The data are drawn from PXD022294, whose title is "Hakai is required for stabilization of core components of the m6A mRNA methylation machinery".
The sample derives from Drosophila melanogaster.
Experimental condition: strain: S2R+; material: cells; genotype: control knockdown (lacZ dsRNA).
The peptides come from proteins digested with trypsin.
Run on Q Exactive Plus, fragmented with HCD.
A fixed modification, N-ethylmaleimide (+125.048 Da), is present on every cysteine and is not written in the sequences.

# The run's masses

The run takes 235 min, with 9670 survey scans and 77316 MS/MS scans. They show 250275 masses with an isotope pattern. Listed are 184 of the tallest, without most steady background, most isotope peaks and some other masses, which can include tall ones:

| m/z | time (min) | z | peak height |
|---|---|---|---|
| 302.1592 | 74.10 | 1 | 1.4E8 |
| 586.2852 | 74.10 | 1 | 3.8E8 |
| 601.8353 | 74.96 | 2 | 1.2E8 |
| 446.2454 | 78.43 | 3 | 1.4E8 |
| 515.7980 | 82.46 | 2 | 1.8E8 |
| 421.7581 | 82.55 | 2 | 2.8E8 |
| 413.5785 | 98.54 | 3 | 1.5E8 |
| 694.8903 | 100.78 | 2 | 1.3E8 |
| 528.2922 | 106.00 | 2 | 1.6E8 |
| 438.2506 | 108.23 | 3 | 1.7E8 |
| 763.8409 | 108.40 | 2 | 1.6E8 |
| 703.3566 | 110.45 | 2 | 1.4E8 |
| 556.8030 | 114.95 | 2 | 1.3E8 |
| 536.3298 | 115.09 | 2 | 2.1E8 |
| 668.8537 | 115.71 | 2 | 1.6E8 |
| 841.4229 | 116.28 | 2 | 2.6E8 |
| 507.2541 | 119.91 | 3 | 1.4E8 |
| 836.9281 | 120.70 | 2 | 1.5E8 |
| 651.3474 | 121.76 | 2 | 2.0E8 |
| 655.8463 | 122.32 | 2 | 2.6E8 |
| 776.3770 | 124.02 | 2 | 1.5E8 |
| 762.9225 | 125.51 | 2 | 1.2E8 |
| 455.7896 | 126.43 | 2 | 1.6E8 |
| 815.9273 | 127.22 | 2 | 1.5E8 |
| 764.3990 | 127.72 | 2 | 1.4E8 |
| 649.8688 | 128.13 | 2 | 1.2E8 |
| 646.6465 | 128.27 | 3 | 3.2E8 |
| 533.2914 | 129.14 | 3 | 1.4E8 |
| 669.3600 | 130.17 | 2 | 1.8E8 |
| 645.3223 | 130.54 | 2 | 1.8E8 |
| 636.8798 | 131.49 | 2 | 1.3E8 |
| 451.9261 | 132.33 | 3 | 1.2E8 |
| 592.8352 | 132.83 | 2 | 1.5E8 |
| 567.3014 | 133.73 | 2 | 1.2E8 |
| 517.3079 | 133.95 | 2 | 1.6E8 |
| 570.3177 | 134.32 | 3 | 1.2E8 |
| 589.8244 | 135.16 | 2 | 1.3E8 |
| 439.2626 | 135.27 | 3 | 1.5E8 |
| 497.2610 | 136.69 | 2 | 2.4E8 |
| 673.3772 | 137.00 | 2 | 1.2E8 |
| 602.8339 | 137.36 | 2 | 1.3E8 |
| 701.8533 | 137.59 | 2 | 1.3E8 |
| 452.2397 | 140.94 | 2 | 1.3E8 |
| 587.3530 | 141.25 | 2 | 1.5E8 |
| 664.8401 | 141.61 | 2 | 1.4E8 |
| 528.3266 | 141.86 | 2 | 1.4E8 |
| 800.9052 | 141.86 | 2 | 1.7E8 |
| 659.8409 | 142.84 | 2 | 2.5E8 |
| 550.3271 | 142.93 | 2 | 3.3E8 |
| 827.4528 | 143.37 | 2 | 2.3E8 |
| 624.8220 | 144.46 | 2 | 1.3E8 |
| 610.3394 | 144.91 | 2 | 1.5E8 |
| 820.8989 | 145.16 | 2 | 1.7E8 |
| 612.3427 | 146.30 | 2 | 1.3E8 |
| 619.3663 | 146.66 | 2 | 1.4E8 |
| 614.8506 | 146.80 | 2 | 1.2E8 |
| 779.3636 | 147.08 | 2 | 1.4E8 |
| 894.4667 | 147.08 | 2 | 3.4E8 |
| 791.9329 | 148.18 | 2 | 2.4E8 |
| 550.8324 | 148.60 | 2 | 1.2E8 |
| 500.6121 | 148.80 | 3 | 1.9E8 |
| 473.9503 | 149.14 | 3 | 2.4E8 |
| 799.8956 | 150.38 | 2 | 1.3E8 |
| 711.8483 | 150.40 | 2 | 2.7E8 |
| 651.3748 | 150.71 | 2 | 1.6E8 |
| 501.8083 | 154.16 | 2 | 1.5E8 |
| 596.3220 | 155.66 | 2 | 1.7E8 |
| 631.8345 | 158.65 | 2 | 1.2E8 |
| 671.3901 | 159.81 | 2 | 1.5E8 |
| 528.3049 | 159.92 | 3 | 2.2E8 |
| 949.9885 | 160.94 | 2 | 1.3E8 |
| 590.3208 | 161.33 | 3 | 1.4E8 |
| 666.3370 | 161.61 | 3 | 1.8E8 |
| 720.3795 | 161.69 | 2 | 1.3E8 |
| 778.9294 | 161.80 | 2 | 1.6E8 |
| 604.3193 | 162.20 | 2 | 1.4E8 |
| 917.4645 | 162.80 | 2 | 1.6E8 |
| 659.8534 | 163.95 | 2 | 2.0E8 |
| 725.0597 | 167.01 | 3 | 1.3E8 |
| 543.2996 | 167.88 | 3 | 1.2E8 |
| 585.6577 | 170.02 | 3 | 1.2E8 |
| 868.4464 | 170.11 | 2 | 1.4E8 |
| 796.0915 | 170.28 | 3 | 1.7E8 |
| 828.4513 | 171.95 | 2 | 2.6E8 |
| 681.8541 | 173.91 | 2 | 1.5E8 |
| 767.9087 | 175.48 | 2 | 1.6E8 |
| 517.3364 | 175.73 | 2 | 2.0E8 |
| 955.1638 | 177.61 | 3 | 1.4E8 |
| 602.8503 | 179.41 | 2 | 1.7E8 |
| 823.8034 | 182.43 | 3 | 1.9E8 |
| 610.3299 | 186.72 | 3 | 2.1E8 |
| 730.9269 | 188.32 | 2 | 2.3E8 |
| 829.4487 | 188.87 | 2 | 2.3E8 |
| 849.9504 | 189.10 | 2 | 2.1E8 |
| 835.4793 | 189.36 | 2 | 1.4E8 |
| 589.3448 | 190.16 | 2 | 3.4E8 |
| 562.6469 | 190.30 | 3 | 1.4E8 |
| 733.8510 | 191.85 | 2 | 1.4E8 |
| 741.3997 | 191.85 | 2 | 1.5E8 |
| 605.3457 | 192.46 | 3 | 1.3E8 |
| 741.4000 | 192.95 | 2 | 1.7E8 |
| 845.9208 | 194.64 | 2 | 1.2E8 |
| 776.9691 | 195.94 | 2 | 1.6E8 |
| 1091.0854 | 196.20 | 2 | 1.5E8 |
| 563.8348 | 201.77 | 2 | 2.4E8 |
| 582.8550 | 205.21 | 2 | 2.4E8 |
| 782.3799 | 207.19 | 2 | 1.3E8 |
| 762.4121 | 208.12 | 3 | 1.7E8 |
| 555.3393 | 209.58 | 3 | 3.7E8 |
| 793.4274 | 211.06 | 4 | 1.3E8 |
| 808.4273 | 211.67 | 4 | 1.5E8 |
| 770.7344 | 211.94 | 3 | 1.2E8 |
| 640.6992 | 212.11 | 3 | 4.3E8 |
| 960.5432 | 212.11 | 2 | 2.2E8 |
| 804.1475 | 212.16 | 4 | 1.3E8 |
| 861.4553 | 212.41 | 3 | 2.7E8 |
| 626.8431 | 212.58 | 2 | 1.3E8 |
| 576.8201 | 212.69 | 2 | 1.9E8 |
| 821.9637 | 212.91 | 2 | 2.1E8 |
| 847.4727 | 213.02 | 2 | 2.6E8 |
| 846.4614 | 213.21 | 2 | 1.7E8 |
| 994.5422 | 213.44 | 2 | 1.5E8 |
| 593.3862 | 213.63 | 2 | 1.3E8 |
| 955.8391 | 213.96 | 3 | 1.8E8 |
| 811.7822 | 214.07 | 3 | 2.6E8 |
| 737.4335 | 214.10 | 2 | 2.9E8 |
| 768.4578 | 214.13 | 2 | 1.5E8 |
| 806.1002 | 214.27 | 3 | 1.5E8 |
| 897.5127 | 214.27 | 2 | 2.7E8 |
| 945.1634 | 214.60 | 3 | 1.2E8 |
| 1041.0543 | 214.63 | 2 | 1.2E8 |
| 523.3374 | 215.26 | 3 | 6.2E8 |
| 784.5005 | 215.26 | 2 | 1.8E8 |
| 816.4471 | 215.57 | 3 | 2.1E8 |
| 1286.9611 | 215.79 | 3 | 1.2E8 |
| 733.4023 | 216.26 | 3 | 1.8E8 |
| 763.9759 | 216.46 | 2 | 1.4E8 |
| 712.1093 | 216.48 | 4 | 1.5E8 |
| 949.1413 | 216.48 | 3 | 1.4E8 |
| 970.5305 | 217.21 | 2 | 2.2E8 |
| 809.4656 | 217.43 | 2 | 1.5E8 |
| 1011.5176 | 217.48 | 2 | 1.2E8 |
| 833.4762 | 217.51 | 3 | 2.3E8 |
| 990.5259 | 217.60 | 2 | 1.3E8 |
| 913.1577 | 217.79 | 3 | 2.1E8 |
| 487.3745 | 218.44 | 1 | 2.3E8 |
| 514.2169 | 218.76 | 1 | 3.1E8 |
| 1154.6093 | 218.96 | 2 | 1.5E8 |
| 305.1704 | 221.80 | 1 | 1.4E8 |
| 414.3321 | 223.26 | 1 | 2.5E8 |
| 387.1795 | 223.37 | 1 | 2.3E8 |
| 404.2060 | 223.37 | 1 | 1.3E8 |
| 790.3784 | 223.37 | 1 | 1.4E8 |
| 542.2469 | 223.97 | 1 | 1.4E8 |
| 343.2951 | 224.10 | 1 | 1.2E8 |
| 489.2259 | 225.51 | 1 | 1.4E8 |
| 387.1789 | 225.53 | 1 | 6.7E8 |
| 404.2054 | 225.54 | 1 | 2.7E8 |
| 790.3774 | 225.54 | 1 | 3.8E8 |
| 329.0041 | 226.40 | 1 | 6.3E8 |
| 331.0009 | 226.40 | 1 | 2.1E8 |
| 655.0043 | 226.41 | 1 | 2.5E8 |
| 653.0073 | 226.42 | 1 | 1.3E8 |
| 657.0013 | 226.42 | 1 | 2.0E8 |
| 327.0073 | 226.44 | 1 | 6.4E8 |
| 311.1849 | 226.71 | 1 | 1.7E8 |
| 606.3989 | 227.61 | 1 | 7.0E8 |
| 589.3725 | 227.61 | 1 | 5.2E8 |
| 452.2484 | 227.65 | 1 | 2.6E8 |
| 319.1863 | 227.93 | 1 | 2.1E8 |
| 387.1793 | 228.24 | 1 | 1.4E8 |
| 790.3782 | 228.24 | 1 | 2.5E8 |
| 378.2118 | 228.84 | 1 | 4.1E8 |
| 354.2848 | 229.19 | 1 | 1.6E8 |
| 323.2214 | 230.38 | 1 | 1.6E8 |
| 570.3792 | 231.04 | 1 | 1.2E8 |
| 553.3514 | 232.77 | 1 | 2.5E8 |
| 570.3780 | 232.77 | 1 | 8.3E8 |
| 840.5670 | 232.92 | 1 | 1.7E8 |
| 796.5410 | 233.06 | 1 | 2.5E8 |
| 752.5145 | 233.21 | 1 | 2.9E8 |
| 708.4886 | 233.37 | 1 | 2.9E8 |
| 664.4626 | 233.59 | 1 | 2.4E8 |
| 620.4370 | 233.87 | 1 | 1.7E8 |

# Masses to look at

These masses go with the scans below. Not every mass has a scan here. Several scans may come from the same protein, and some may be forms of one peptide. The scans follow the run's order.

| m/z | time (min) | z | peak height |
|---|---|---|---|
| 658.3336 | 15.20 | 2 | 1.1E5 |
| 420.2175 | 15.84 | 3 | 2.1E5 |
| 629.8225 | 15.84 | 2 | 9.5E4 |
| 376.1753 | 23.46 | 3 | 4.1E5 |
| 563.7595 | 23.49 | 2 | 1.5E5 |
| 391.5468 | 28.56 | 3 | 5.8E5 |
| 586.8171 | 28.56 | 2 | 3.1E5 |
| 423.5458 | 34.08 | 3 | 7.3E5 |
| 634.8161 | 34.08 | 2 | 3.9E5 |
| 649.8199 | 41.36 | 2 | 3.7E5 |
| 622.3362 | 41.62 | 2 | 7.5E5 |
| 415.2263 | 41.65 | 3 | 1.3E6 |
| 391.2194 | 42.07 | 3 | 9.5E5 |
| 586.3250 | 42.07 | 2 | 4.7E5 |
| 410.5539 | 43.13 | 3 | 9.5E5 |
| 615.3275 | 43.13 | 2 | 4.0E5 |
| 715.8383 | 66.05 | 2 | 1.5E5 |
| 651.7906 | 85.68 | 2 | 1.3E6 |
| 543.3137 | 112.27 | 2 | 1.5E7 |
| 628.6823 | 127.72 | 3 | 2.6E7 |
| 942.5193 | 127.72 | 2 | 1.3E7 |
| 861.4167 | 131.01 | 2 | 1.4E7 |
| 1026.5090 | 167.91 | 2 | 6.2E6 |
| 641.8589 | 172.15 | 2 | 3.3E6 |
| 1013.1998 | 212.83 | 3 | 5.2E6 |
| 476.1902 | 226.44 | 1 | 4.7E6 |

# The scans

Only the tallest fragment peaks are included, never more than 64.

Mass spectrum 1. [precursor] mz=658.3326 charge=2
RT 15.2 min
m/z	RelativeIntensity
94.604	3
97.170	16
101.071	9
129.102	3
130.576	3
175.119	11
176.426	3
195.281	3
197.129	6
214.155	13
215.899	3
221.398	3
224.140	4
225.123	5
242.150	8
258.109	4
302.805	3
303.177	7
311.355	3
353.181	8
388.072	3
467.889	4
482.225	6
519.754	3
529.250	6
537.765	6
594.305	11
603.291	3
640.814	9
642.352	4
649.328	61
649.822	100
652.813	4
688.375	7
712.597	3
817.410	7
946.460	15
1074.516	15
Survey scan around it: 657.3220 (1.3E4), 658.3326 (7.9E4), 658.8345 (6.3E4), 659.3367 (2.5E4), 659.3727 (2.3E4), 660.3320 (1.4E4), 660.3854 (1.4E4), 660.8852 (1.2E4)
Matched peaks:
175.119 y1+
303.177 y2+
688.375 y5+
817.410 y6+
946.460 y7+
1074.516 y8+
537.765 y8++
594.305 y9++
242.150 b2+
529.250 y8-NH3++
224.140 b2-H2O+
225.123 b2-NH3+
353.181 b3-NH3+
482.225 b4-NH3+
101.071 a1+
214.155 a2+
649.328 parent-H2O++
649.822 parent-NH3++
258.109 int QE
First choice: QLQEEQEKQR (99%)
Protein: Transport and Golgi organization protein 1 (Tango1, Q9VMA7)

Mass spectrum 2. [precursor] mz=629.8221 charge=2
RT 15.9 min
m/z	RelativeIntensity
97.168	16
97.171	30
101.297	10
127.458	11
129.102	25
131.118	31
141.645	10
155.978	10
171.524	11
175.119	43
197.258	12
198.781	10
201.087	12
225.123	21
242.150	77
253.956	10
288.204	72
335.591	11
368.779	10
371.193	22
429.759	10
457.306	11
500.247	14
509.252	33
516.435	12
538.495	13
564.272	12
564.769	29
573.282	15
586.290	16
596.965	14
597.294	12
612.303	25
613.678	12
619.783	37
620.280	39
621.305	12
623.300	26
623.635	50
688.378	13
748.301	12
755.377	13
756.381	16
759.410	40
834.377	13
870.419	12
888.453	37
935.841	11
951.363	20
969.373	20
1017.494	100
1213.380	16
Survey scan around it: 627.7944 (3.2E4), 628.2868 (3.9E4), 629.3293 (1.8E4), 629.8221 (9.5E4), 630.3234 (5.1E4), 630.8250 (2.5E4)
Matched peaks:
175.119 y1+
688.378 y5+
759.410 y6+
888.453 y7+
1017.494 y8+
509.252 y8++
573.282 y9++
242.150 b2+
371.193 b3+
500.247 y8-H2O++
564.272 y9-H2O++
564.769 y9-NH3++
225.123 b2-NH3+
621.305 parent-NH3++
201.087 int EA
First choice: LQEEAEQQKR (99%)
Protein: Transport and Golgi organization protein 1 (Tango1, Q9VMA7)

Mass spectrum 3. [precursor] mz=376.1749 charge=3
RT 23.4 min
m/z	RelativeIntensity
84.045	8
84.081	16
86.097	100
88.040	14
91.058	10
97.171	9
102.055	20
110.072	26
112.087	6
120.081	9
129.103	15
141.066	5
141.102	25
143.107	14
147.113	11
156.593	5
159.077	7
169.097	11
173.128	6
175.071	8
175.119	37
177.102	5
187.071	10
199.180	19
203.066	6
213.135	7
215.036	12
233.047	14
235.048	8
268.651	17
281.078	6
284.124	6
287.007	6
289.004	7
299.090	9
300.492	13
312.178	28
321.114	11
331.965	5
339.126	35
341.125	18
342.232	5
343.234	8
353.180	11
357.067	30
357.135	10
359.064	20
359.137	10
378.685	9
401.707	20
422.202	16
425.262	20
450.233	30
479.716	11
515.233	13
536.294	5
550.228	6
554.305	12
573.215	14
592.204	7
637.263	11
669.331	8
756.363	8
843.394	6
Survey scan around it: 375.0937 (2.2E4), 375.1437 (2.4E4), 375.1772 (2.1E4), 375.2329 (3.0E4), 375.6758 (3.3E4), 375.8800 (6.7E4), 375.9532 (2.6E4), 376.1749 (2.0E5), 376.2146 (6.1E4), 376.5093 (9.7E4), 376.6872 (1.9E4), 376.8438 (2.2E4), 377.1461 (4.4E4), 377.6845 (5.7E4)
Matched peaks:
175.119 y1+
312.178 y2+
156.593 y2++
425.262 y3+
213.135 y3++
554.305 y4+
669.331 y5+
756.363 y6+
378.685 y6++
843.394 y7+
422.202 y7++
479.716 y8++
515.233 y9++
169.097 b2+
284.124 b3+
573.215 b6+
536.294 y4-H2O+
268.651 y4-H2O++
141.102 a2+
159.077 int AD-CO
175.071 int SS
187.071 int AD
203.066 int DS
84.045 imm E-H2O
86.097 imm L/I
88.040 imm D
102.055 imm E
110.072 imm H
112.087 imm R-NH3
First choice: PADSSDELHR (99%)
Protein: Transport and Golgi organization protein 1 (Tango1, Q9VMA7)

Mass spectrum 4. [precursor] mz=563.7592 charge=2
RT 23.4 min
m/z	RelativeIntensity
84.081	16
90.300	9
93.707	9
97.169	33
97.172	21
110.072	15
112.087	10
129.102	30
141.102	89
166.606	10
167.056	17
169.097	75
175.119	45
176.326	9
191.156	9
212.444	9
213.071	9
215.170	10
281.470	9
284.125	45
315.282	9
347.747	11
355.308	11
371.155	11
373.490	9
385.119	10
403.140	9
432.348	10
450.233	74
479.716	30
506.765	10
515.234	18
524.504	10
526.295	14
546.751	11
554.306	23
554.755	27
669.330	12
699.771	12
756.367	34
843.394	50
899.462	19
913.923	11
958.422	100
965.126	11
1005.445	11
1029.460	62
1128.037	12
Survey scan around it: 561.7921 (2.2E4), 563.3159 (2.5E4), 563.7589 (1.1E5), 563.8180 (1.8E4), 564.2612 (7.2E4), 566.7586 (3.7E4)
Same neutral mass as scan 3, in a different charge state and at about the same time. The peaks in common include scan 3's b3+, y1+, y4+, y5+, y6+, y7+, y8++ and y9++.
Matched peaks:
175.119 y1+
554.306 y4+
669.330 y5+
756.367 y6+
843.394 y7+
958.422 y8+
479.716 y8++
1029.460 y9+
515.234 y9++
169.097 b2+
284.125 b3+
371.155 b4+
141.102 a2+
554.755 parent-H2O++
110.072 imm H
112.087 imm R-NH3
First choice: PADSSDELHR (99%)
Protein: Transport and Golgi organization protein 1 (Tango1, Q9VMA7)

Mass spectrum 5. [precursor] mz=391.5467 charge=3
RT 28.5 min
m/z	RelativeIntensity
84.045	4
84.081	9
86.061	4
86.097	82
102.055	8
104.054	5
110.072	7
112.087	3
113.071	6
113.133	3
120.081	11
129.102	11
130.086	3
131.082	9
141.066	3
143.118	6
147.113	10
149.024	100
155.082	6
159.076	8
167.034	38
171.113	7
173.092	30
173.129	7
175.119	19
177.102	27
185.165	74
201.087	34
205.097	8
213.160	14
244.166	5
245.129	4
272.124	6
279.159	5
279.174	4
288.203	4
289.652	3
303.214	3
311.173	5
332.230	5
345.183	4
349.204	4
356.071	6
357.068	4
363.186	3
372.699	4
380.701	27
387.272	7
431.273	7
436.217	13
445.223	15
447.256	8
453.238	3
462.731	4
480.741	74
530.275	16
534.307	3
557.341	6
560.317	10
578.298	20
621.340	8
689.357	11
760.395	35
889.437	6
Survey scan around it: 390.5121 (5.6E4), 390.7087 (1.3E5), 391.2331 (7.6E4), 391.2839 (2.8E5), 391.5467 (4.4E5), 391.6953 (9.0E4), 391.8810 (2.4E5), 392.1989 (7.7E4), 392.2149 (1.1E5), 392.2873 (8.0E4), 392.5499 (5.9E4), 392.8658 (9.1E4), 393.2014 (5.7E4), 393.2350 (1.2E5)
Matched peaks:
175.119 y1+
303.214 y2+
431.273 y3+
560.317 y4+
689.357 y5+
345.183 y5++
760.395 y6+
380.701 y6++
889.437 y7+
445.223 y7++
480.741 y8++
530.275 y9++
213.160 b2+
436.217 y7-H2O++
185.165 a2+
143.118 int VA-CO
171.113 int VA
173.092 int AE-CO
201.087 int AE
272.124 int AEA
84.045 imm E-H2O
84.081 imm K-NH3
86.097 imm L/I
102.055 imm E
112.087 imm R-NH3
First choice: LVAEAEEQKR (99%)
Protein: Transport and Golgi organization protein 1 (Tango1, Q9VMA7)

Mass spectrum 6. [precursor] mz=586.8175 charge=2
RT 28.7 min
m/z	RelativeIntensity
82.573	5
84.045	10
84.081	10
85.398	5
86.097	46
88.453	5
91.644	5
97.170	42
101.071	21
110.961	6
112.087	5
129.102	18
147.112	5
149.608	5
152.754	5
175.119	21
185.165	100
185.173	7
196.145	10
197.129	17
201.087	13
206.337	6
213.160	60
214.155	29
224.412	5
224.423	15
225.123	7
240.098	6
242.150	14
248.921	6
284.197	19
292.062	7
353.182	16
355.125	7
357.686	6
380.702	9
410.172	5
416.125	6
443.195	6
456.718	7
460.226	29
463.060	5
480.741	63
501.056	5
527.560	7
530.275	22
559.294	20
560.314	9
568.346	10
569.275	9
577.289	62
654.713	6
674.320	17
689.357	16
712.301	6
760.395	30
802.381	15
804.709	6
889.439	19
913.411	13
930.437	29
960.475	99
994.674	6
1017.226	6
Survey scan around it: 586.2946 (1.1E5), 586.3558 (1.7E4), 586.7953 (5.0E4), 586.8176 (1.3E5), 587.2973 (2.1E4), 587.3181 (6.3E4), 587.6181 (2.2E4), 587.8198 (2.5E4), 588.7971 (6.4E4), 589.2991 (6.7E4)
Same neutral mass as scan 5, at another charge and at about the same time. The peaks in common include scan 5's y1+, y4+, y5+, y6+, y6++, y7+, y8++ and y9++.
Matched peaks:
175.119 y1+
560.314 y4+
689.357 y5+
760.395 y6+
380.702 y6++
889.439 y7+
960.475 y8+
480.741 y8++
530.275 y9++
213.160 b2+
284.197 b3+
185.165 a2+
201.087 int AE
84.045 imm E-H2O
84.081 imm K-NH3
86.097 imm L/I
101.071 imm Q
112.087 imm R-NH3
First choice: LVAEAEEQKR (99%)
Protein: Transport and Golgi organization protein 1 (Tango1, Q9VMA7)
Probably co-isolated: QIQQDVGNNR/2 at m/z 586.29, with b2+ 242.150, y4+ 460.226, y5+ 559.294, y6+ 674.320, y7+ 802.381, y8+ 930.437

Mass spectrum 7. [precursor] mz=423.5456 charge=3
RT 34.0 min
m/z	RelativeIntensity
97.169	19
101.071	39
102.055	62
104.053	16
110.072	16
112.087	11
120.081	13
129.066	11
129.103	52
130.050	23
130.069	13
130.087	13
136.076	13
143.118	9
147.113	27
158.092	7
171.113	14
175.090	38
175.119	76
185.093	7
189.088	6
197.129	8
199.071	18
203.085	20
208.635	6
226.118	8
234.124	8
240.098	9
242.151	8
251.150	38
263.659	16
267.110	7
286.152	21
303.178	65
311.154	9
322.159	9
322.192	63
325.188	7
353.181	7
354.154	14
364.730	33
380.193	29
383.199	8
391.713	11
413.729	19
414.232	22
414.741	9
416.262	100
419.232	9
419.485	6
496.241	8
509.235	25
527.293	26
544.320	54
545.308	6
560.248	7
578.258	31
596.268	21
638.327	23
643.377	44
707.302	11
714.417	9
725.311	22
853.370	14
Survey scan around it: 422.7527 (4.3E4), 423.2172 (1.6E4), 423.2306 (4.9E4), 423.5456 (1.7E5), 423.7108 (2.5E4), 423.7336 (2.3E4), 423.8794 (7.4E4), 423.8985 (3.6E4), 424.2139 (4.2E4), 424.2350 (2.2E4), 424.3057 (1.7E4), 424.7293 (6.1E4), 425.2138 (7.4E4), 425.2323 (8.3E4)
Matched peaks:
175.119 y1+
303.178 y2+
416.262 y3+
208.635 y3++
544.320 y4+
251.150 b2+
380.193 b3+
509.235 b4+
596.268 b5+
725.311 b6+
853.370 b7+
158.092 y1-NH3+
286.152 y2-NH3+
527.293 y4-NH3+
578.258 b5-H2O+
707.302 b6-H2O+
354.154 b6-H2O++
242.151 int QL
267.110 int HE
101.071 imm Q
102.055 imm E
110.072 imm H
112.087 imm R-NH3
First choice: LHEESEQLQR (99%)
Protein: Transport and Golgi organization protein 1 (Tango1, Q9VMA7)

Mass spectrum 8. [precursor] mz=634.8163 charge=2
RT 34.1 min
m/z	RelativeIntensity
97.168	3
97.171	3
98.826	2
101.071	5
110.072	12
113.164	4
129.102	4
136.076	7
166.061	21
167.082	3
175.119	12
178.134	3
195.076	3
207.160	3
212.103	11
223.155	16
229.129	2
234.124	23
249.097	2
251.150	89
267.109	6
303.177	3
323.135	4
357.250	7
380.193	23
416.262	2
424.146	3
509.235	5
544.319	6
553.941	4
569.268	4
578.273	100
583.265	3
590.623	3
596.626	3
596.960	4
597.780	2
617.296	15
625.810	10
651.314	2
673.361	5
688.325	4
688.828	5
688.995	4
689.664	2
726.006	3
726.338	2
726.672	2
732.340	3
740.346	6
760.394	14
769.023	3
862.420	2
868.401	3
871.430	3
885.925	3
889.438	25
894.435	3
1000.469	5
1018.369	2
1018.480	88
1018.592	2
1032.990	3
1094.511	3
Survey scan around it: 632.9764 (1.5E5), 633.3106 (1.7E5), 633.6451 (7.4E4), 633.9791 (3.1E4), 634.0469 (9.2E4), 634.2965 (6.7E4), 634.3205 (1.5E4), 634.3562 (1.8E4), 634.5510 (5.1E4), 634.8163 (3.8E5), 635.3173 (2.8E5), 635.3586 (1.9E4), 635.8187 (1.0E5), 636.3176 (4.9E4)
Same neutral mass as scan 7, in a different charge state and at about the same time. Shared peaks include scan 7's b2+, b3+, b4+, y1+, y2+, y3+ and y4+.
Matched peaks:
175.119 y1+
303.177 y2+
416.262 y3+
544.319 y4+
673.361 y5+
760.394 y6+
889.438 y7+
1018.480 y8+
578.273 y9++
251.150 b2+
380.193 b3+
509.235 b4+
1094.511 b9+
871.430 y7-H2O+
1000.469 y8-H2O+
569.268 y9-H2O++
223.155 a2+
625.810 parent-H2O++
249.097 int HE-H2O
267.109 int HE
101.071 imm Q
110.072 imm H
First choice: LHEESEQLQR (99%)
Protein: Transport and Golgi organization protein 1 (Tango1, Q9VMA7)

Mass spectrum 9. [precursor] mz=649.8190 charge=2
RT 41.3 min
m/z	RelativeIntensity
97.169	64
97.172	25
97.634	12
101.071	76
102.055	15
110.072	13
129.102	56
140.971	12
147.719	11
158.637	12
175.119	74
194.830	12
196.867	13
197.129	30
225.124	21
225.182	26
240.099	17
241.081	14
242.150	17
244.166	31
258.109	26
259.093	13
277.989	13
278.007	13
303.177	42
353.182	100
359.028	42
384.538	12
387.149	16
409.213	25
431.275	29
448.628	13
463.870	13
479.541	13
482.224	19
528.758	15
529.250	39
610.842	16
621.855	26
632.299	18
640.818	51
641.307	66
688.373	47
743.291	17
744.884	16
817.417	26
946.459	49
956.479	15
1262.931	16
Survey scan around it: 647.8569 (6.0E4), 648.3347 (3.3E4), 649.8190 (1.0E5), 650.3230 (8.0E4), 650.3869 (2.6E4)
Against scan 1, this peptide measures about 17.03 Da lighter. The peaks in common include scan 1's y1+, y2+, y5+, y6+ and y7+. Shifted by that mass: scan 1's b2+ to 225.124.
Matched peaks:
175.119 y1+
303.177 y2+
431.275 y3+
688.373 y5+
817.417 y6+
409.213 y6++
946.459 y7+
225.124 b2+
353.182 b3+
482.224 b4+
528.758 y8-H2O++
529.250 y8-NH3++
197.129 a2+
640.818 parent-H2O++
641.307 parent-NH3++
240.099 int QE-H2O
241.081 int EE-H2O
242.150 int LQ
258.109 int QE
259.093 int EE
387.149 int QEE
101.071 imm Q
102.055 imm E
First choice: (pyro)-QLQEEQEKQR (99%)
Protein: Transport and Golgi organization protein 1 (Tango1, Q9VMA7)

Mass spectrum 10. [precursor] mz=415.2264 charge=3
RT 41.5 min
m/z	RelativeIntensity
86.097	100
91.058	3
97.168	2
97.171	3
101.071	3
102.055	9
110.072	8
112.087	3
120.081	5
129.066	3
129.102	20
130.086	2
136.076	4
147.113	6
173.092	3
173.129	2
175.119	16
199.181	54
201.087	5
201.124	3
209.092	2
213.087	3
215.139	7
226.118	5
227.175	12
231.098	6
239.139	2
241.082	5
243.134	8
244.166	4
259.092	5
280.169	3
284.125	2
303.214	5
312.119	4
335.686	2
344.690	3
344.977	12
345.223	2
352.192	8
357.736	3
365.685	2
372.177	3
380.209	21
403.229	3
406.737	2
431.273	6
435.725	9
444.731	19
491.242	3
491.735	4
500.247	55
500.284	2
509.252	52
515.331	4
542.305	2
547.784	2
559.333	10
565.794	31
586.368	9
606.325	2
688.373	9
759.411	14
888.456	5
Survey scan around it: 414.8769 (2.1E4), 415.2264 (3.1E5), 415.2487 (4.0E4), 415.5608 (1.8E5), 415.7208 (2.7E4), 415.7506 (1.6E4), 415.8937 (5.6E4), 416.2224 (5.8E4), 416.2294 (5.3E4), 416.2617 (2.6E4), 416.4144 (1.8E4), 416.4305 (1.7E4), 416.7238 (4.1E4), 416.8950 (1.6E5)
Matched peaks:
175.119 y1+
303.214 y2+
431.273 y3+
559.333 y4+
280.169 y4++
688.373 y5+
344.690 y5++
759.411 y6+
380.209 y6++
888.456 y7+
444.731 y7++
509.252 y8++
565.794 y9++
227.175 b2+
542.305 y4-NH3+
335.686 y5-H2O++
435.725 y7-H2O++
500.247 y8-H2O++
199.181 a2+
173.092 int EA-CO
201.087 int EA
215.139 int LE-CO
231.098 int EE-CO
241.082 int EE-H2O
243.134 int LE
259.092 int EE
372.177 int LEE
86.097 imm L/I
101.071 imm Q
102.055 imm E
112.087 imm R-NH3
First choice: LLEEAEQQKR (99%)
Protein: Transport and Golgi organization protein 1 (Tango1, Q9VMA7)

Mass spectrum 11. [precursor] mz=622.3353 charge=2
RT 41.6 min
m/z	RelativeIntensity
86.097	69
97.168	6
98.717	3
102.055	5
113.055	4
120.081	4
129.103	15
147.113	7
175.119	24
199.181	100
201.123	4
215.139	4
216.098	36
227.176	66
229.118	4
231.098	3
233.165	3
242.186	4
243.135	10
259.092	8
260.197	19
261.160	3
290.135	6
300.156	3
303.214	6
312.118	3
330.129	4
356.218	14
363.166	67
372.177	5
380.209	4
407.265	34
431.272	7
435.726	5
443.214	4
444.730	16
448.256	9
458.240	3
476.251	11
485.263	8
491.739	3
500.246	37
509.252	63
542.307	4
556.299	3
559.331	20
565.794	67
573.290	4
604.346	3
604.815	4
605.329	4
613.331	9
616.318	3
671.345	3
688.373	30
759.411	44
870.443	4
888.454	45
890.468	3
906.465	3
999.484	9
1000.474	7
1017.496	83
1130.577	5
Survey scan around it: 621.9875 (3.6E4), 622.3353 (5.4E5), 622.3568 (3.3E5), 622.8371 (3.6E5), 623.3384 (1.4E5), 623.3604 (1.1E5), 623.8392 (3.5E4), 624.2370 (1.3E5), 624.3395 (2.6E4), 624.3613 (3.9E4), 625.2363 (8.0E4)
Same neutral mass as scan 10, at another charge and at about the same time. Recurring here: that scan's y4+, y5+, y6+, y6++, y7+, y7++, y8++ and y9++.
Matched peaks:
175.119 y1+
303.214 y2+
431.272 y3+
559.331 y4+
688.373 y5+
759.411 y6+
380.209 y6++
888.454 y7+
444.730 y7++
1017.496 y8+
509.252 y8++
1130.577 y9+
565.794 y9++
227.176 b2+
356.218 b3+
485.263 b4+
556.299 b5+
542.307 y4-NH3+
671.345 y5-NH3+
870.443 y7-H2O+
435.726 y7-H2O++
999.484 y8-H2O+
1000.474 y8-NH3+
500.246 y8-H2O++
199.181 a2+
613.331 parent-H2O++
215.139 int LE-CO
231.098 int EE-CO
243.135 int LE
259.092 int EE
312.118 int EEA-H2O
330.129 int EEA
372.177 int LEE
443.214 int LEEA
86.097 imm L/I
102.055 imm E
First choice: LLEEAEQQKR (99%)
Protein: Transport and Golgi organization protein 1 (Tango1, Q9VMA7)

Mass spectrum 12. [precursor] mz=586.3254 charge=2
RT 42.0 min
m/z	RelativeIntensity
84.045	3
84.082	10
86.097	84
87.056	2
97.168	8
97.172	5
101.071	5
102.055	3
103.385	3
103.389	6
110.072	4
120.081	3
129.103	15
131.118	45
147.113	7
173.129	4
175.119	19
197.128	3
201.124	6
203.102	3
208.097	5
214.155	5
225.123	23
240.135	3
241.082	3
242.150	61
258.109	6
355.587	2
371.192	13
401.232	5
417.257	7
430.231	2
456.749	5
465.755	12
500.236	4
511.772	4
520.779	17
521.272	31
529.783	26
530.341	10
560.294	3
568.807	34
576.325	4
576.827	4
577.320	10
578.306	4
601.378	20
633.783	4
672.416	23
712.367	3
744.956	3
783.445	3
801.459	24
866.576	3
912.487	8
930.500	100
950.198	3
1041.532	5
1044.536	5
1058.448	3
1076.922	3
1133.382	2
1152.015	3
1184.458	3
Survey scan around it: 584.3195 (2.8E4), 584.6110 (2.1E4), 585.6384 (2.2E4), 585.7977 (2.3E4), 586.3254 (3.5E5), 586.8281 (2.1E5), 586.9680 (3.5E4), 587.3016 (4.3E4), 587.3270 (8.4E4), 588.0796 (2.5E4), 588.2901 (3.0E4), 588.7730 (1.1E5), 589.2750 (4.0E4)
Matched peaks:
175.119 y1+
417.257 y3+
530.341 y4+
601.378 y5+
672.416 y6+
801.459 y7+
401.232 y7++
930.500 y8+
465.755 y8++
529.783 y9++
242.150 b2+
371.192 b3+
500.236 b4+
783.445 y7-H2O+
912.487 y8-H2O+
456.749 y8-H2O++
1041.532 y9-NH3+
520.779 y9-H2O++
521.272 y9-NH3++
225.123 b2-NH3+
214.155 a2+
577.320 parent-H2O++
258.109 int QE
84.045 imm E-H2O
84.082 imm K-NH3
86.097 imm L/I
87.056 imm N
101.071 imm Q
102.055 imm E
First choice: LQEEAALNKR (99%)
Protein: Transport and Golgi organization protein 1 (Tango1, Q9VMA7)

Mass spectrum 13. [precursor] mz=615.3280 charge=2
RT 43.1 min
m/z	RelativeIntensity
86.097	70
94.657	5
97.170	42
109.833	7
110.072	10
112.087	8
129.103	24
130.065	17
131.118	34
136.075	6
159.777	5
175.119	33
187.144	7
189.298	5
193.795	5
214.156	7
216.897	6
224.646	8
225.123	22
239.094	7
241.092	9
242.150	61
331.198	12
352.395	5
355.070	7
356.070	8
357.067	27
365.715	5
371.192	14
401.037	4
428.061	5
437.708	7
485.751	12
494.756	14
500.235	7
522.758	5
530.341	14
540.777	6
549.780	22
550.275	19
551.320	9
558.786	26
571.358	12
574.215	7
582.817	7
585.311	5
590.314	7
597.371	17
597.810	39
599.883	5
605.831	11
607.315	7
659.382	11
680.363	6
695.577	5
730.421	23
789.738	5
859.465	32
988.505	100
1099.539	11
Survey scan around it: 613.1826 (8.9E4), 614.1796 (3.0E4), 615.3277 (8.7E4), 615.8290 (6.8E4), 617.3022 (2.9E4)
Matched peaks:
175.119 y1+
530.341 y4+
659.382 y5+
730.421 y6+
365.715 y6++
859.465 y7+
988.505 y8+
494.756 y8++
558.786 y9++
242.150 b2+
371.192 b3+
500.235 b4+
485.751 y8-H2O++
1099.539 y9-NH3+
549.780 y9-H2O++
550.275 y9-NH3++
225.123 b2-NH3+
214.156 a2+
86.097 imm L/I
112.087 imm R-NH3
First choice: LQEEAELNKR (99%)
Protein: Transport and Golgi organization protein 1 (Tango1, Q9VMA7)

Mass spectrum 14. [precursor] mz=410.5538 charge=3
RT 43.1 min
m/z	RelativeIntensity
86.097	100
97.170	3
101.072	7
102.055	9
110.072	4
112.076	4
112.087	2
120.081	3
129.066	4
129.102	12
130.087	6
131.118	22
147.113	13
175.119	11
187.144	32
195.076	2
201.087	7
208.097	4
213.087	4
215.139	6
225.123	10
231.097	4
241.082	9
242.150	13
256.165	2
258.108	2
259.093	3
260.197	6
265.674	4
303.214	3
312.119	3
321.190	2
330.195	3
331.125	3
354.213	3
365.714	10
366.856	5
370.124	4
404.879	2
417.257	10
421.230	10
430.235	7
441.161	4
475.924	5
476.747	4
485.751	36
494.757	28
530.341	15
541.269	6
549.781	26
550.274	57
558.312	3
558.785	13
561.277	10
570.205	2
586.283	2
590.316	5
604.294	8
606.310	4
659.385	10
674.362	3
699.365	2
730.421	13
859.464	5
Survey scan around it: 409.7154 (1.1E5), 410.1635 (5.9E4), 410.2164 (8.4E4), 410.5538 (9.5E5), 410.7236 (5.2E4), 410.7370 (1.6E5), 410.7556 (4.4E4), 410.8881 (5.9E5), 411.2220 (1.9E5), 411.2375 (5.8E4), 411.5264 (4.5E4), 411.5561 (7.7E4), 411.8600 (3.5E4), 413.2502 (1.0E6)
The same neutral mass as scan 13, at another charge and at about the same time. Shared peaks include scan 13's y1+, y4+, y5+, y6+, y6++, y7+, y8++ and y9++.
Matched peaks:
175.119 y1+
303.214 y2+
417.257 y3+
530.341 y4+
265.674 y4++
659.385 y5+
330.195 y5++
730.421 y6+
365.714 y6++
859.464 y7+
430.235 y7++
494.757 y8++
558.785 y9++
242.150 b2+
321.190 y5-H2O++
421.230 y7-H2O++
485.751 y8-H2O++
549.781 y9-H2O++
550.274 y9-NH3++
225.123 b2-NH3+
404.879 parent-NH3+++
201.087 int EA
231.097 int EE-CO
241.082 int EE-H2O
258.108 int QE
259.093 int EE
86.097 imm L/I
101.072 imm Q
102.055 imm E
112.087 imm R-NH3
First choice: LQEEAELNKR (99%)
Protein: Transport and Golgi organization protein 1 (Tango1, Q9VMA7)

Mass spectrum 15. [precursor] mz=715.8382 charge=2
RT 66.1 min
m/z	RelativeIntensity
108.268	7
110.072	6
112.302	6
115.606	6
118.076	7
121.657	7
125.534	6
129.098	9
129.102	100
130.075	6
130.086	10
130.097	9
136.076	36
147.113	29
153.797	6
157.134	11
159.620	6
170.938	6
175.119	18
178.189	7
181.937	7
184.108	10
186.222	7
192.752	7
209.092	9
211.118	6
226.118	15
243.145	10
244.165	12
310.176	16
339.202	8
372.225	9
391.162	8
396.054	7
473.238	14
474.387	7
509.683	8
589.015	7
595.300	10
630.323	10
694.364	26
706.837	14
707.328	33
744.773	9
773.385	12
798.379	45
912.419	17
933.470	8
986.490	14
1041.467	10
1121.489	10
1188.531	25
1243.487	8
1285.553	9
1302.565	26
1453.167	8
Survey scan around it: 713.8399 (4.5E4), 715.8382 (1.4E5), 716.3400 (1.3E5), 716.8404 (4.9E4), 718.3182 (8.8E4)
Matched peaks:
147.113 y1+
310.176 y2+
473.238 y3+
798.379 y6+
912.419 y7+
1041.467 y8+
1188.531 y9+
1302.565 y10+
243.145 b2+
1121.489 b9+
129.102 y1-H2O+
130.086 y1-NH3+
1285.553 y10-NH3+
226.118 b2-NH3+
706.837 parent-H2O++
707.328 parent-NH3++
391.162 int NFE
136.076 imm Y
First choice: KNFENPNNYYK (99%)
Protein: Transport and Golgi organization protein 1 (Tango1, Q9VMA7)

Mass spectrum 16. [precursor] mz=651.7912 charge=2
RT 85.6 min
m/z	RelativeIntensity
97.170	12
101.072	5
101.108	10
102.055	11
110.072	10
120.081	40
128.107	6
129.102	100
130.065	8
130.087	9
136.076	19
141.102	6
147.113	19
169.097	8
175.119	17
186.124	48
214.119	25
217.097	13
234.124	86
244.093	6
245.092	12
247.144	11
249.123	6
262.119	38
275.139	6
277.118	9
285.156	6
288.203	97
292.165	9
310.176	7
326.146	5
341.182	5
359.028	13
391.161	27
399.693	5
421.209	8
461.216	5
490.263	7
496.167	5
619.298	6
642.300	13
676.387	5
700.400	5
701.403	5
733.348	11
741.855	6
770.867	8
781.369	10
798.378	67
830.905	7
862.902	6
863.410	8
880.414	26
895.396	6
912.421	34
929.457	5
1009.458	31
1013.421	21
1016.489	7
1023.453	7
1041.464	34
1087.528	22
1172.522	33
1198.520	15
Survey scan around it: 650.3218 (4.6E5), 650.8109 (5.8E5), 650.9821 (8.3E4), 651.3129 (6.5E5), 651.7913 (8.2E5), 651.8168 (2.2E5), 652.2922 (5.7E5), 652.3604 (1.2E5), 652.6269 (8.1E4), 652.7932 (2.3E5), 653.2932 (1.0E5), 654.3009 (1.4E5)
Against scan 15, this peptide measures about 128.09 Da lighter. Shared peaks include that scan's y1+, y2+, y6+, y7+ and y8+.
Matched peaks:
147.113 y1+
310.176 y2+
798.378 y6+
399.693 y6++
912.421 y7+
1041.464 y8+
262.119 b2+
391.161 b3+
129.102 y1-H2O+
130.087 y1-NH3+
895.396 y7-NH3+
1023.453 y8-H2O+
245.092 b2-NH3+
234.124 a2+
326.146 int NPN
101.108 imm K
102.055 imm E
120.081 imm F
136.076 imm Y
First choice: NFENPNNYYK (99%)
Protein: Transport and Golgi organization protein 1 (Tango1, Q9VMA7)
Probably co-isolated: KYEFNESDLR/2 at m/z 650.81, with y1+ 175.119, y2+ 288.203, b2+ 292.165, b3+ 421.209, y4+ 490.263, y6+ 733.348, y7+ 880.414, y8+ 1009.458, b8+ 1013.421, y9+ 1172.522

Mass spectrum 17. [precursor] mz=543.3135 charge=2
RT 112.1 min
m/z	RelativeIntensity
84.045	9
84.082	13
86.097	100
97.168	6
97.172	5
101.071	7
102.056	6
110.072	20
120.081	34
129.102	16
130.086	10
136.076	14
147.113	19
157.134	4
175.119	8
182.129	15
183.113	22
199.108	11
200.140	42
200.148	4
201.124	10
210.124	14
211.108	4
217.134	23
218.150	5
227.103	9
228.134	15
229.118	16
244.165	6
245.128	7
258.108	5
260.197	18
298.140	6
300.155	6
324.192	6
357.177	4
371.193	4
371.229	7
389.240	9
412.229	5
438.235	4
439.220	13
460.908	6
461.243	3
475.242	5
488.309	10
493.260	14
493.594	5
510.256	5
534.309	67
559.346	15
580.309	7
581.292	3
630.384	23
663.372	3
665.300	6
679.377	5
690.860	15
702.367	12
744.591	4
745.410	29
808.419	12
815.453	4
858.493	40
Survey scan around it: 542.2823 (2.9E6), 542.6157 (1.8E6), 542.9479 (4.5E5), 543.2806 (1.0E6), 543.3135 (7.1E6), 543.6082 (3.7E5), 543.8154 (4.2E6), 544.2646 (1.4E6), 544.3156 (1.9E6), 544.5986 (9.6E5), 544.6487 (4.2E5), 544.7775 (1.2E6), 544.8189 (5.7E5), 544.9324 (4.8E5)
Matched peaks:
147.113 y1+
260.197 y2+
389.240 y3+
488.309 y4+
559.346 y5+
630.384 y6+
745.410 y7+
858.493 y8+
228.134 b2+
129.102 y1-H2O+
130.086 y1-NH3+
371.229 y3-H2O+
210.124 b2-H2O+
211.108 b2-NH3+
324.192 b3-NH3+
438.235 b4-H2O+
439.220 b4-NH3+
510.256 b5-NH3+
580.309 b6-H2O+
581.292 b6-NH3+
679.377 b7-H2O+
808.419 b8-H2O+
101.071 a1+
200.140 a2+
534.309 parent-H2O++
201.124 int LD-CO
229.118 int LD
258.108 int DAA
300.155 int LDA
357.177 int DAAV
371.193 int LDAA
84.045 imm E-H2O
84.082 imm K-NH3
86.097 imm L/I
102.056 imm E
First choice: QVLDAAVELK (99%)
Protein: Transport and Golgi organization protein 1 (Tango1, Q9VMA7)

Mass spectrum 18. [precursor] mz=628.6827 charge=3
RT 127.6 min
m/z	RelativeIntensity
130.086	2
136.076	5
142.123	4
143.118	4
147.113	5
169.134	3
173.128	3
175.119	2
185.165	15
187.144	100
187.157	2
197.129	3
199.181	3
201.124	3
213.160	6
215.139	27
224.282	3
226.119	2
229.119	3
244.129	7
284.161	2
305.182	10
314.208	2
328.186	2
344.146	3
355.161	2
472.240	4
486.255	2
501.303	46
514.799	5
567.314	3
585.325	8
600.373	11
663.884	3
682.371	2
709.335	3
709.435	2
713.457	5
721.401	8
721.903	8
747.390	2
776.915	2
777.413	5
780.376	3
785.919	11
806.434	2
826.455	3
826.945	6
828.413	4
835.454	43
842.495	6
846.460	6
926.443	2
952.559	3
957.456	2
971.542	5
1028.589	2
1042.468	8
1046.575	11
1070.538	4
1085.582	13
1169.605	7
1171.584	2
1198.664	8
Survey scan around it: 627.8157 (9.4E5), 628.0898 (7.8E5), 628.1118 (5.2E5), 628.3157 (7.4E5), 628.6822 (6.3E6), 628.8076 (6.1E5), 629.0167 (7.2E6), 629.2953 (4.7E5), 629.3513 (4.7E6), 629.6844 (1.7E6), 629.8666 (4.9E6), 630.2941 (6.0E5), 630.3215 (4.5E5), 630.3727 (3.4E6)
Matched peaks:
147.113 y1+
305.182 y3+
501.303 y5+
600.373 y6+
713.457 y7+
842.495 y8+
971.542 y9+
1085.582 y10+
1198.664 y11+
663.884 y12++
721.401 y13++
785.919 y14++
835.454 y15++
215.139 b2+
314.208 b3+
1171.584 b10+
130.086 y1-NH3+
201.124 y2-NH3+
776.915 y14-H2O++
777.413 y14-NH3++
826.455 y15-H2O++
826.945 y15-NH3++
197.129 b2-H2O+
187.144 a2+
185.165 int IV-CO
213.160 int IV
229.119 int VE
244.129 int DK
284.161 int PVS
344.146 int VED
472.240 int VEDK
486.255 int EDKI
721.903 y13++ isotope
First choice: TIVEDKINEEIVPVSAK (99%)
Protein: Transport and Golgi organization protein 1 (Tango1, Q9VMA7)

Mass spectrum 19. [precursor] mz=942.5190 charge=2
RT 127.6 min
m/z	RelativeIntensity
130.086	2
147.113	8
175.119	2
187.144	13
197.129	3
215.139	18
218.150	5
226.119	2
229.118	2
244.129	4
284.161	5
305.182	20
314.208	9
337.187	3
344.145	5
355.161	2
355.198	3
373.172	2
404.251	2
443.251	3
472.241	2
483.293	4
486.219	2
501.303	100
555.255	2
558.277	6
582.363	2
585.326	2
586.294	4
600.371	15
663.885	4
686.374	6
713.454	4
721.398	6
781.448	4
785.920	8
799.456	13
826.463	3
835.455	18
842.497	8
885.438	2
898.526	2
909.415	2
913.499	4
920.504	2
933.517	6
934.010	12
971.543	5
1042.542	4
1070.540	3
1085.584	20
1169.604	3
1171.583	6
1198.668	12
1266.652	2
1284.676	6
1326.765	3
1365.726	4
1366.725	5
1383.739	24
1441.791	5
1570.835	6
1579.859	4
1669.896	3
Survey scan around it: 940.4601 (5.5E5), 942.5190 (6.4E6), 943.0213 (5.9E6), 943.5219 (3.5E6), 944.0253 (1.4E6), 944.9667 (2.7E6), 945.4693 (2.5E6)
Same neutral mass as scan 18, at another charge and at about the same time. The peaks in common include scan 18's y8+, y9+, y10+, y11+, y12++, y13++, y14++ and y15++.
Matched peaks:
147.113 y1+
218.150 y2+
305.182 y3+
404.251 y4+
501.303 y5+
600.371 y6+
713.454 y7+
842.497 y8+
971.543 y9+
1085.584 y10+
1198.668 y11+
1326.765 y12+
663.885 y12++
1441.791 y13+
721.398 y13++
1570.835 y14+
785.920 y14++
1669.896 y15+
835.455 y15++
215.139 b2+
314.208 b3+
443.251 b4+
558.277 b5+
686.374 b6+
799.456 b7+
913.499 b8+
1042.542 b9+
1171.583 b10+
586.294 b10++
1284.676 b11+
1383.739 b12+
1579.859 b14+
130.086 y1-NH3+
483.293 y5-H2O+
582.363 y6-H2O+
197.129 b2-H2O+
781.448 b7-H2O+
1266.652 b11-H2O+
1365.726 b12-H2O+
187.144 a2+
933.517 parent-H2O++
934.010 parent-NH3++
229.118 int VE
244.129 int DK
284.161 int PVS
344.145 int VED
355.161 int EDK-H2O
355.198 int PVSA
373.172 int EDK
472.241 int VEDK
486.219 int INEE
1366.725 b12-H2O+ isotope
First choice: TIVEDKINEEIVPVSAK (99%)
Protein: Transport and Golgi organization protein 1 (Tango1, Q9VMA7)

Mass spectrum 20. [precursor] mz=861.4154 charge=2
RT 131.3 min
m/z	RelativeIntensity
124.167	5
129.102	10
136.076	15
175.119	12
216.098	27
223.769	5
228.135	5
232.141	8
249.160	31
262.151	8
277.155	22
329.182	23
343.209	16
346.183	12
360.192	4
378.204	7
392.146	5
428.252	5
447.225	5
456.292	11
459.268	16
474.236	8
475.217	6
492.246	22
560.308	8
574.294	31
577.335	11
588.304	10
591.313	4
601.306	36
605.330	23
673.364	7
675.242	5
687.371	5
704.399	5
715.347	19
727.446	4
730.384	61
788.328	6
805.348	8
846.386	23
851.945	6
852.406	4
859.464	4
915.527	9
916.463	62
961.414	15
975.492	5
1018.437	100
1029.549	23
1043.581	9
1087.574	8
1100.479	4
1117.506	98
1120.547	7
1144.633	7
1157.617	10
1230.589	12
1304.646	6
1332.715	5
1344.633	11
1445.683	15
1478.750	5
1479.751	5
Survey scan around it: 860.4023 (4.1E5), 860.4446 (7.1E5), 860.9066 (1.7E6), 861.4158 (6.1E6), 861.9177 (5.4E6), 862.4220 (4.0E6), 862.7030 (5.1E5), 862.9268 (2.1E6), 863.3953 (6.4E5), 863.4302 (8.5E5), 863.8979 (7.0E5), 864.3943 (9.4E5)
Matched peaks:
175.119 y1+
232.141 y2+
346.183 y3+
459.268 y4+
574.294 y5+
673.364 y6+
730.384 y7+
916.463 y8+
1029.549 y9+
1157.617 y10+
1304.646 y11+
216.098 b3+
805.348 b8+
675.242 b7-NH3+
788.328 b8-NH3+
First choice: SAGSNM(ox)QLWGVDINGR with an M+1 precursor (90%)
Protein: Transport and Golgi organization protein 1 (Tango1, Q9VMA7)

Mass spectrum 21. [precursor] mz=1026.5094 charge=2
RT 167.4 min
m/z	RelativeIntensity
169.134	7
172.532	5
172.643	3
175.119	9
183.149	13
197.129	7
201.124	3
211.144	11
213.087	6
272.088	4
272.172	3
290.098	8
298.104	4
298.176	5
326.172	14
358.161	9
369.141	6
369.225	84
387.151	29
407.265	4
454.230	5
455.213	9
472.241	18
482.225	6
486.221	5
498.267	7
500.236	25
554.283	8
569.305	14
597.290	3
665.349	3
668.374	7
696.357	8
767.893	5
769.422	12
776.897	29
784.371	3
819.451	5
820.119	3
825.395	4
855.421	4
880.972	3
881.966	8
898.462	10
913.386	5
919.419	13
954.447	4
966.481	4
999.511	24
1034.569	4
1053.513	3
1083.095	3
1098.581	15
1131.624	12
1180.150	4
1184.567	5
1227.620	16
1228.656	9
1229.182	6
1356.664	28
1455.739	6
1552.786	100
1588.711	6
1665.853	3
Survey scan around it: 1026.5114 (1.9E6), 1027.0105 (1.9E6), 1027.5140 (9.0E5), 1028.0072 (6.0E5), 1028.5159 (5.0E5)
Matched peaks:
175.119 y1+
272.172 y2+
369.225 y3+
498.267 y4+
569.305 y5+
668.374 y6+
769.422 y7+
898.462 y8+
999.511 y9+
1098.581 y10+
1227.620 y11+
1356.664 y12+
1455.739 y13+
1552.786 y14+
776.897 y14++
881.966 y16++
290.098 b3+
387.151 b4+
500.236 b5+
597.290 b6+
696.357 b7+
825.395 b8+
954.447 b9+
1053.513 b10+
767.893 y14-H2O++
272.088 b3-H2O+
369.141 b4-H2O+
482.225 b5-H2O+
472.241 a5+
169.134 int PV-CO
183.149 int PL-CO
197.129 int PV
201.124 int VT
211.144 int PL
213.087 int DP
326.172 int DPL
358.161 int VEE
407.265 int PLPV
455.213 int PVEE
554.283 int PVEEV
665.349 int PLPVEE
First choice: SSDPLPVEEVTETVAEPPR (99%)
Protein: Transport and Golgi organization protein 1 (Tango1, Q9VMA7)

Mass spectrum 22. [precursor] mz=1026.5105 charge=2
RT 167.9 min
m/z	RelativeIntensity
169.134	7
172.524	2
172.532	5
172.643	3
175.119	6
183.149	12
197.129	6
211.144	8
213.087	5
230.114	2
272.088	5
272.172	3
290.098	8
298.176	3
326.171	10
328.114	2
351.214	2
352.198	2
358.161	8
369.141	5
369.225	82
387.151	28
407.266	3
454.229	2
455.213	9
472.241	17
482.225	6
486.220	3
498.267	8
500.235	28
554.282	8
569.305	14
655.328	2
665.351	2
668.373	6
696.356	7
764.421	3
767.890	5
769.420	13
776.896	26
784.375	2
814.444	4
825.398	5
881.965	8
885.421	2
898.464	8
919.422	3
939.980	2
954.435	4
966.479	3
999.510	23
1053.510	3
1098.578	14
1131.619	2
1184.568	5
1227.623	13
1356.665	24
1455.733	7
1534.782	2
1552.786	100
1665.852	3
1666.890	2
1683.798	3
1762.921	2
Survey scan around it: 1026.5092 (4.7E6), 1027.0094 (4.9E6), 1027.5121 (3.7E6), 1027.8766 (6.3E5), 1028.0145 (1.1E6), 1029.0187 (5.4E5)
Same precursor as scan 21 and at about the same time. The peaks in common include scan 21's y9+, y10+, y11+, y12+, y13+, y14+, y14++ and y16++.
Matched peaks:
175.119 y1+
272.172 y2+
369.225 y3+
498.267 y4+
569.305 y5+
668.373 y6+
769.420 y7+
898.464 y8+
999.510 y9+
1098.578 y10+
1227.623 y11+
1356.665 y12+
1455.733 y13+
1552.786 y14+
776.896 y14++
1762.921 y16+
881.965 y16++
290.098 b3+
387.151 b4+
500.235 b5+
696.356 b7+
825.398 b8+
954.435 b9+
1053.510 b10+
1683.798 b16+
351.214 y3-H2O+
352.198 y3-NH3+
1534.782 y14-H2O+
767.890 y14-H2O++
272.088 b3-H2O+
369.141 b4-H2O+
482.225 b5-H2O+
472.241 a5+
169.134 int PV-CO
183.149 int PL-CO
197.129 int PV
211.144 int PL
213.087 int DP
326.171 int DPL
358.161 int VEE
407.266 int PLPV
455.213 int PVEE
554.282 int PVEEV
655.328 int PVEEVT
665.351 int PLPVEE
First choice: SSDPLPVEEVTETVAEPPR (99%)
Protein: Transport and Golgi organization protein 1 (Tango1, Q9VMA7)

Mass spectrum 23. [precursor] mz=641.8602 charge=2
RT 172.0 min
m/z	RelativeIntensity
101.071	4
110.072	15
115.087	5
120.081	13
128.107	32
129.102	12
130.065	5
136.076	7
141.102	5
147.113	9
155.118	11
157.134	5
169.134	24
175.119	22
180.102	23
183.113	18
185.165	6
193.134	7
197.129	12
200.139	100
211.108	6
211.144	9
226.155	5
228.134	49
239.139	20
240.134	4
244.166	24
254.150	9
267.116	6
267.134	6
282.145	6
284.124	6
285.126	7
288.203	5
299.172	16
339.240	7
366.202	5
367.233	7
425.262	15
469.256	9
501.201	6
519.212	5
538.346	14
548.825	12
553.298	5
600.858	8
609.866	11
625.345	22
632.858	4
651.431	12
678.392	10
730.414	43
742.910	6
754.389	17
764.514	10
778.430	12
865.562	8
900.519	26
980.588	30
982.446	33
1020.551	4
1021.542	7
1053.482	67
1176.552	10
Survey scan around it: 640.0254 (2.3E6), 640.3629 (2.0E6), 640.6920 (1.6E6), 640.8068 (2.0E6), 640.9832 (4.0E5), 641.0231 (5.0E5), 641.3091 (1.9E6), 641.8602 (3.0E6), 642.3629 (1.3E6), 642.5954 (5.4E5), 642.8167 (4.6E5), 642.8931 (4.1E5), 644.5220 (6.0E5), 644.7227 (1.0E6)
Matched peaks:
147.113 y1+
730.414 y6+
900.519 y8+
548.825 y10++
284.124 b3+
553.298 b6+
129.102 y1-H2O+
120.081 imm F
First choice: ADPVGLPPLFEK (65%)
Protein: Transport and Golgi organization protein 1 (Tango1, Q9VMA7), if the peptide is right

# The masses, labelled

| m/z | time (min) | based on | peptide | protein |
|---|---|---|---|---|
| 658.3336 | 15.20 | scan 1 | QLQEEQEKQR | Tango1 |
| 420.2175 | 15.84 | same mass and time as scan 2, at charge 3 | LQEEAEQQKR | Tango1 |
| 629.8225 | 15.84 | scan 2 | LQEEAEQQKR | Tango1 |
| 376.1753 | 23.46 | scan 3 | PADSSDELHR | Tango1 |
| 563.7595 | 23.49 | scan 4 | PADSSDELHR | Tango1 |
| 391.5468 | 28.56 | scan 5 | LVAEAEEQKR | Tango1 |
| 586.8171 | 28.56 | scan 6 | LVAEAEEQKR | Tango1 |
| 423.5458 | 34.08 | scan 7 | LHEESEQLQR | Tango1 |
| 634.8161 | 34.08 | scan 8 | LHEESEQLQR | Tango1 |
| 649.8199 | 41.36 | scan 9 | (pyro)-QLQEEQEKQR | Tango1 |
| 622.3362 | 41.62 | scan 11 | LLEEAEQQKR | Tango1 |
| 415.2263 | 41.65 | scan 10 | LLEEAEQQKR | Tango1 |
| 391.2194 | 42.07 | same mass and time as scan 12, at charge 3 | LQEEAALNKR | Tango1 |
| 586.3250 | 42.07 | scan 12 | LQEEAALNKR | Tango1 |
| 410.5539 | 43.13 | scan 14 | LQEEAELNKR | Tango1 |
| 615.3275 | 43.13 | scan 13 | LQEEAELNKR | Tango1 |
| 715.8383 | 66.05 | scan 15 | KNFENPNNYYK | Tango1 |
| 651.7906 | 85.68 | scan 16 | NFENPNNYYK | Tango1 |
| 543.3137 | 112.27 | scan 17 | QVLDAAVELK | Tango1 |
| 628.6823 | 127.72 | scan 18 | TIVEDKINEEIVPVSAK | Tango1 |
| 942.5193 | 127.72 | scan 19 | TIVEDKINEEIVPVSAK | Tango1 |
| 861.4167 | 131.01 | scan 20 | SAGSNM(ox)QLWGVDINGR with an M+1 precursor | Tango1 |
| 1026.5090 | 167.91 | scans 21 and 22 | SSDPLPVEEVTETVAEPPR | Tango1 |
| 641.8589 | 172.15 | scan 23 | ADPVGLPPLFEK (uncertain) | Tango1, if the peptide is right |
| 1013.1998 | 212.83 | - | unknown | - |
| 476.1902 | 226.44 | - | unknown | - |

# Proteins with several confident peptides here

- Scans 1, 2, 3, 4, 5, 6, 7, 8, 9, 10, 11, 12, 13, 14, 15, 16, 17, 18, 19, 20, 21 and 22: 14 peptides of Transport and Golgi organization protein 1 (Tango1, Q9VMA7). These scans cover residues 83-98, 382-427, 485-515, 526-565, 576-585 and 726-735 of its 1430 residues. Scan 23 may belong here too.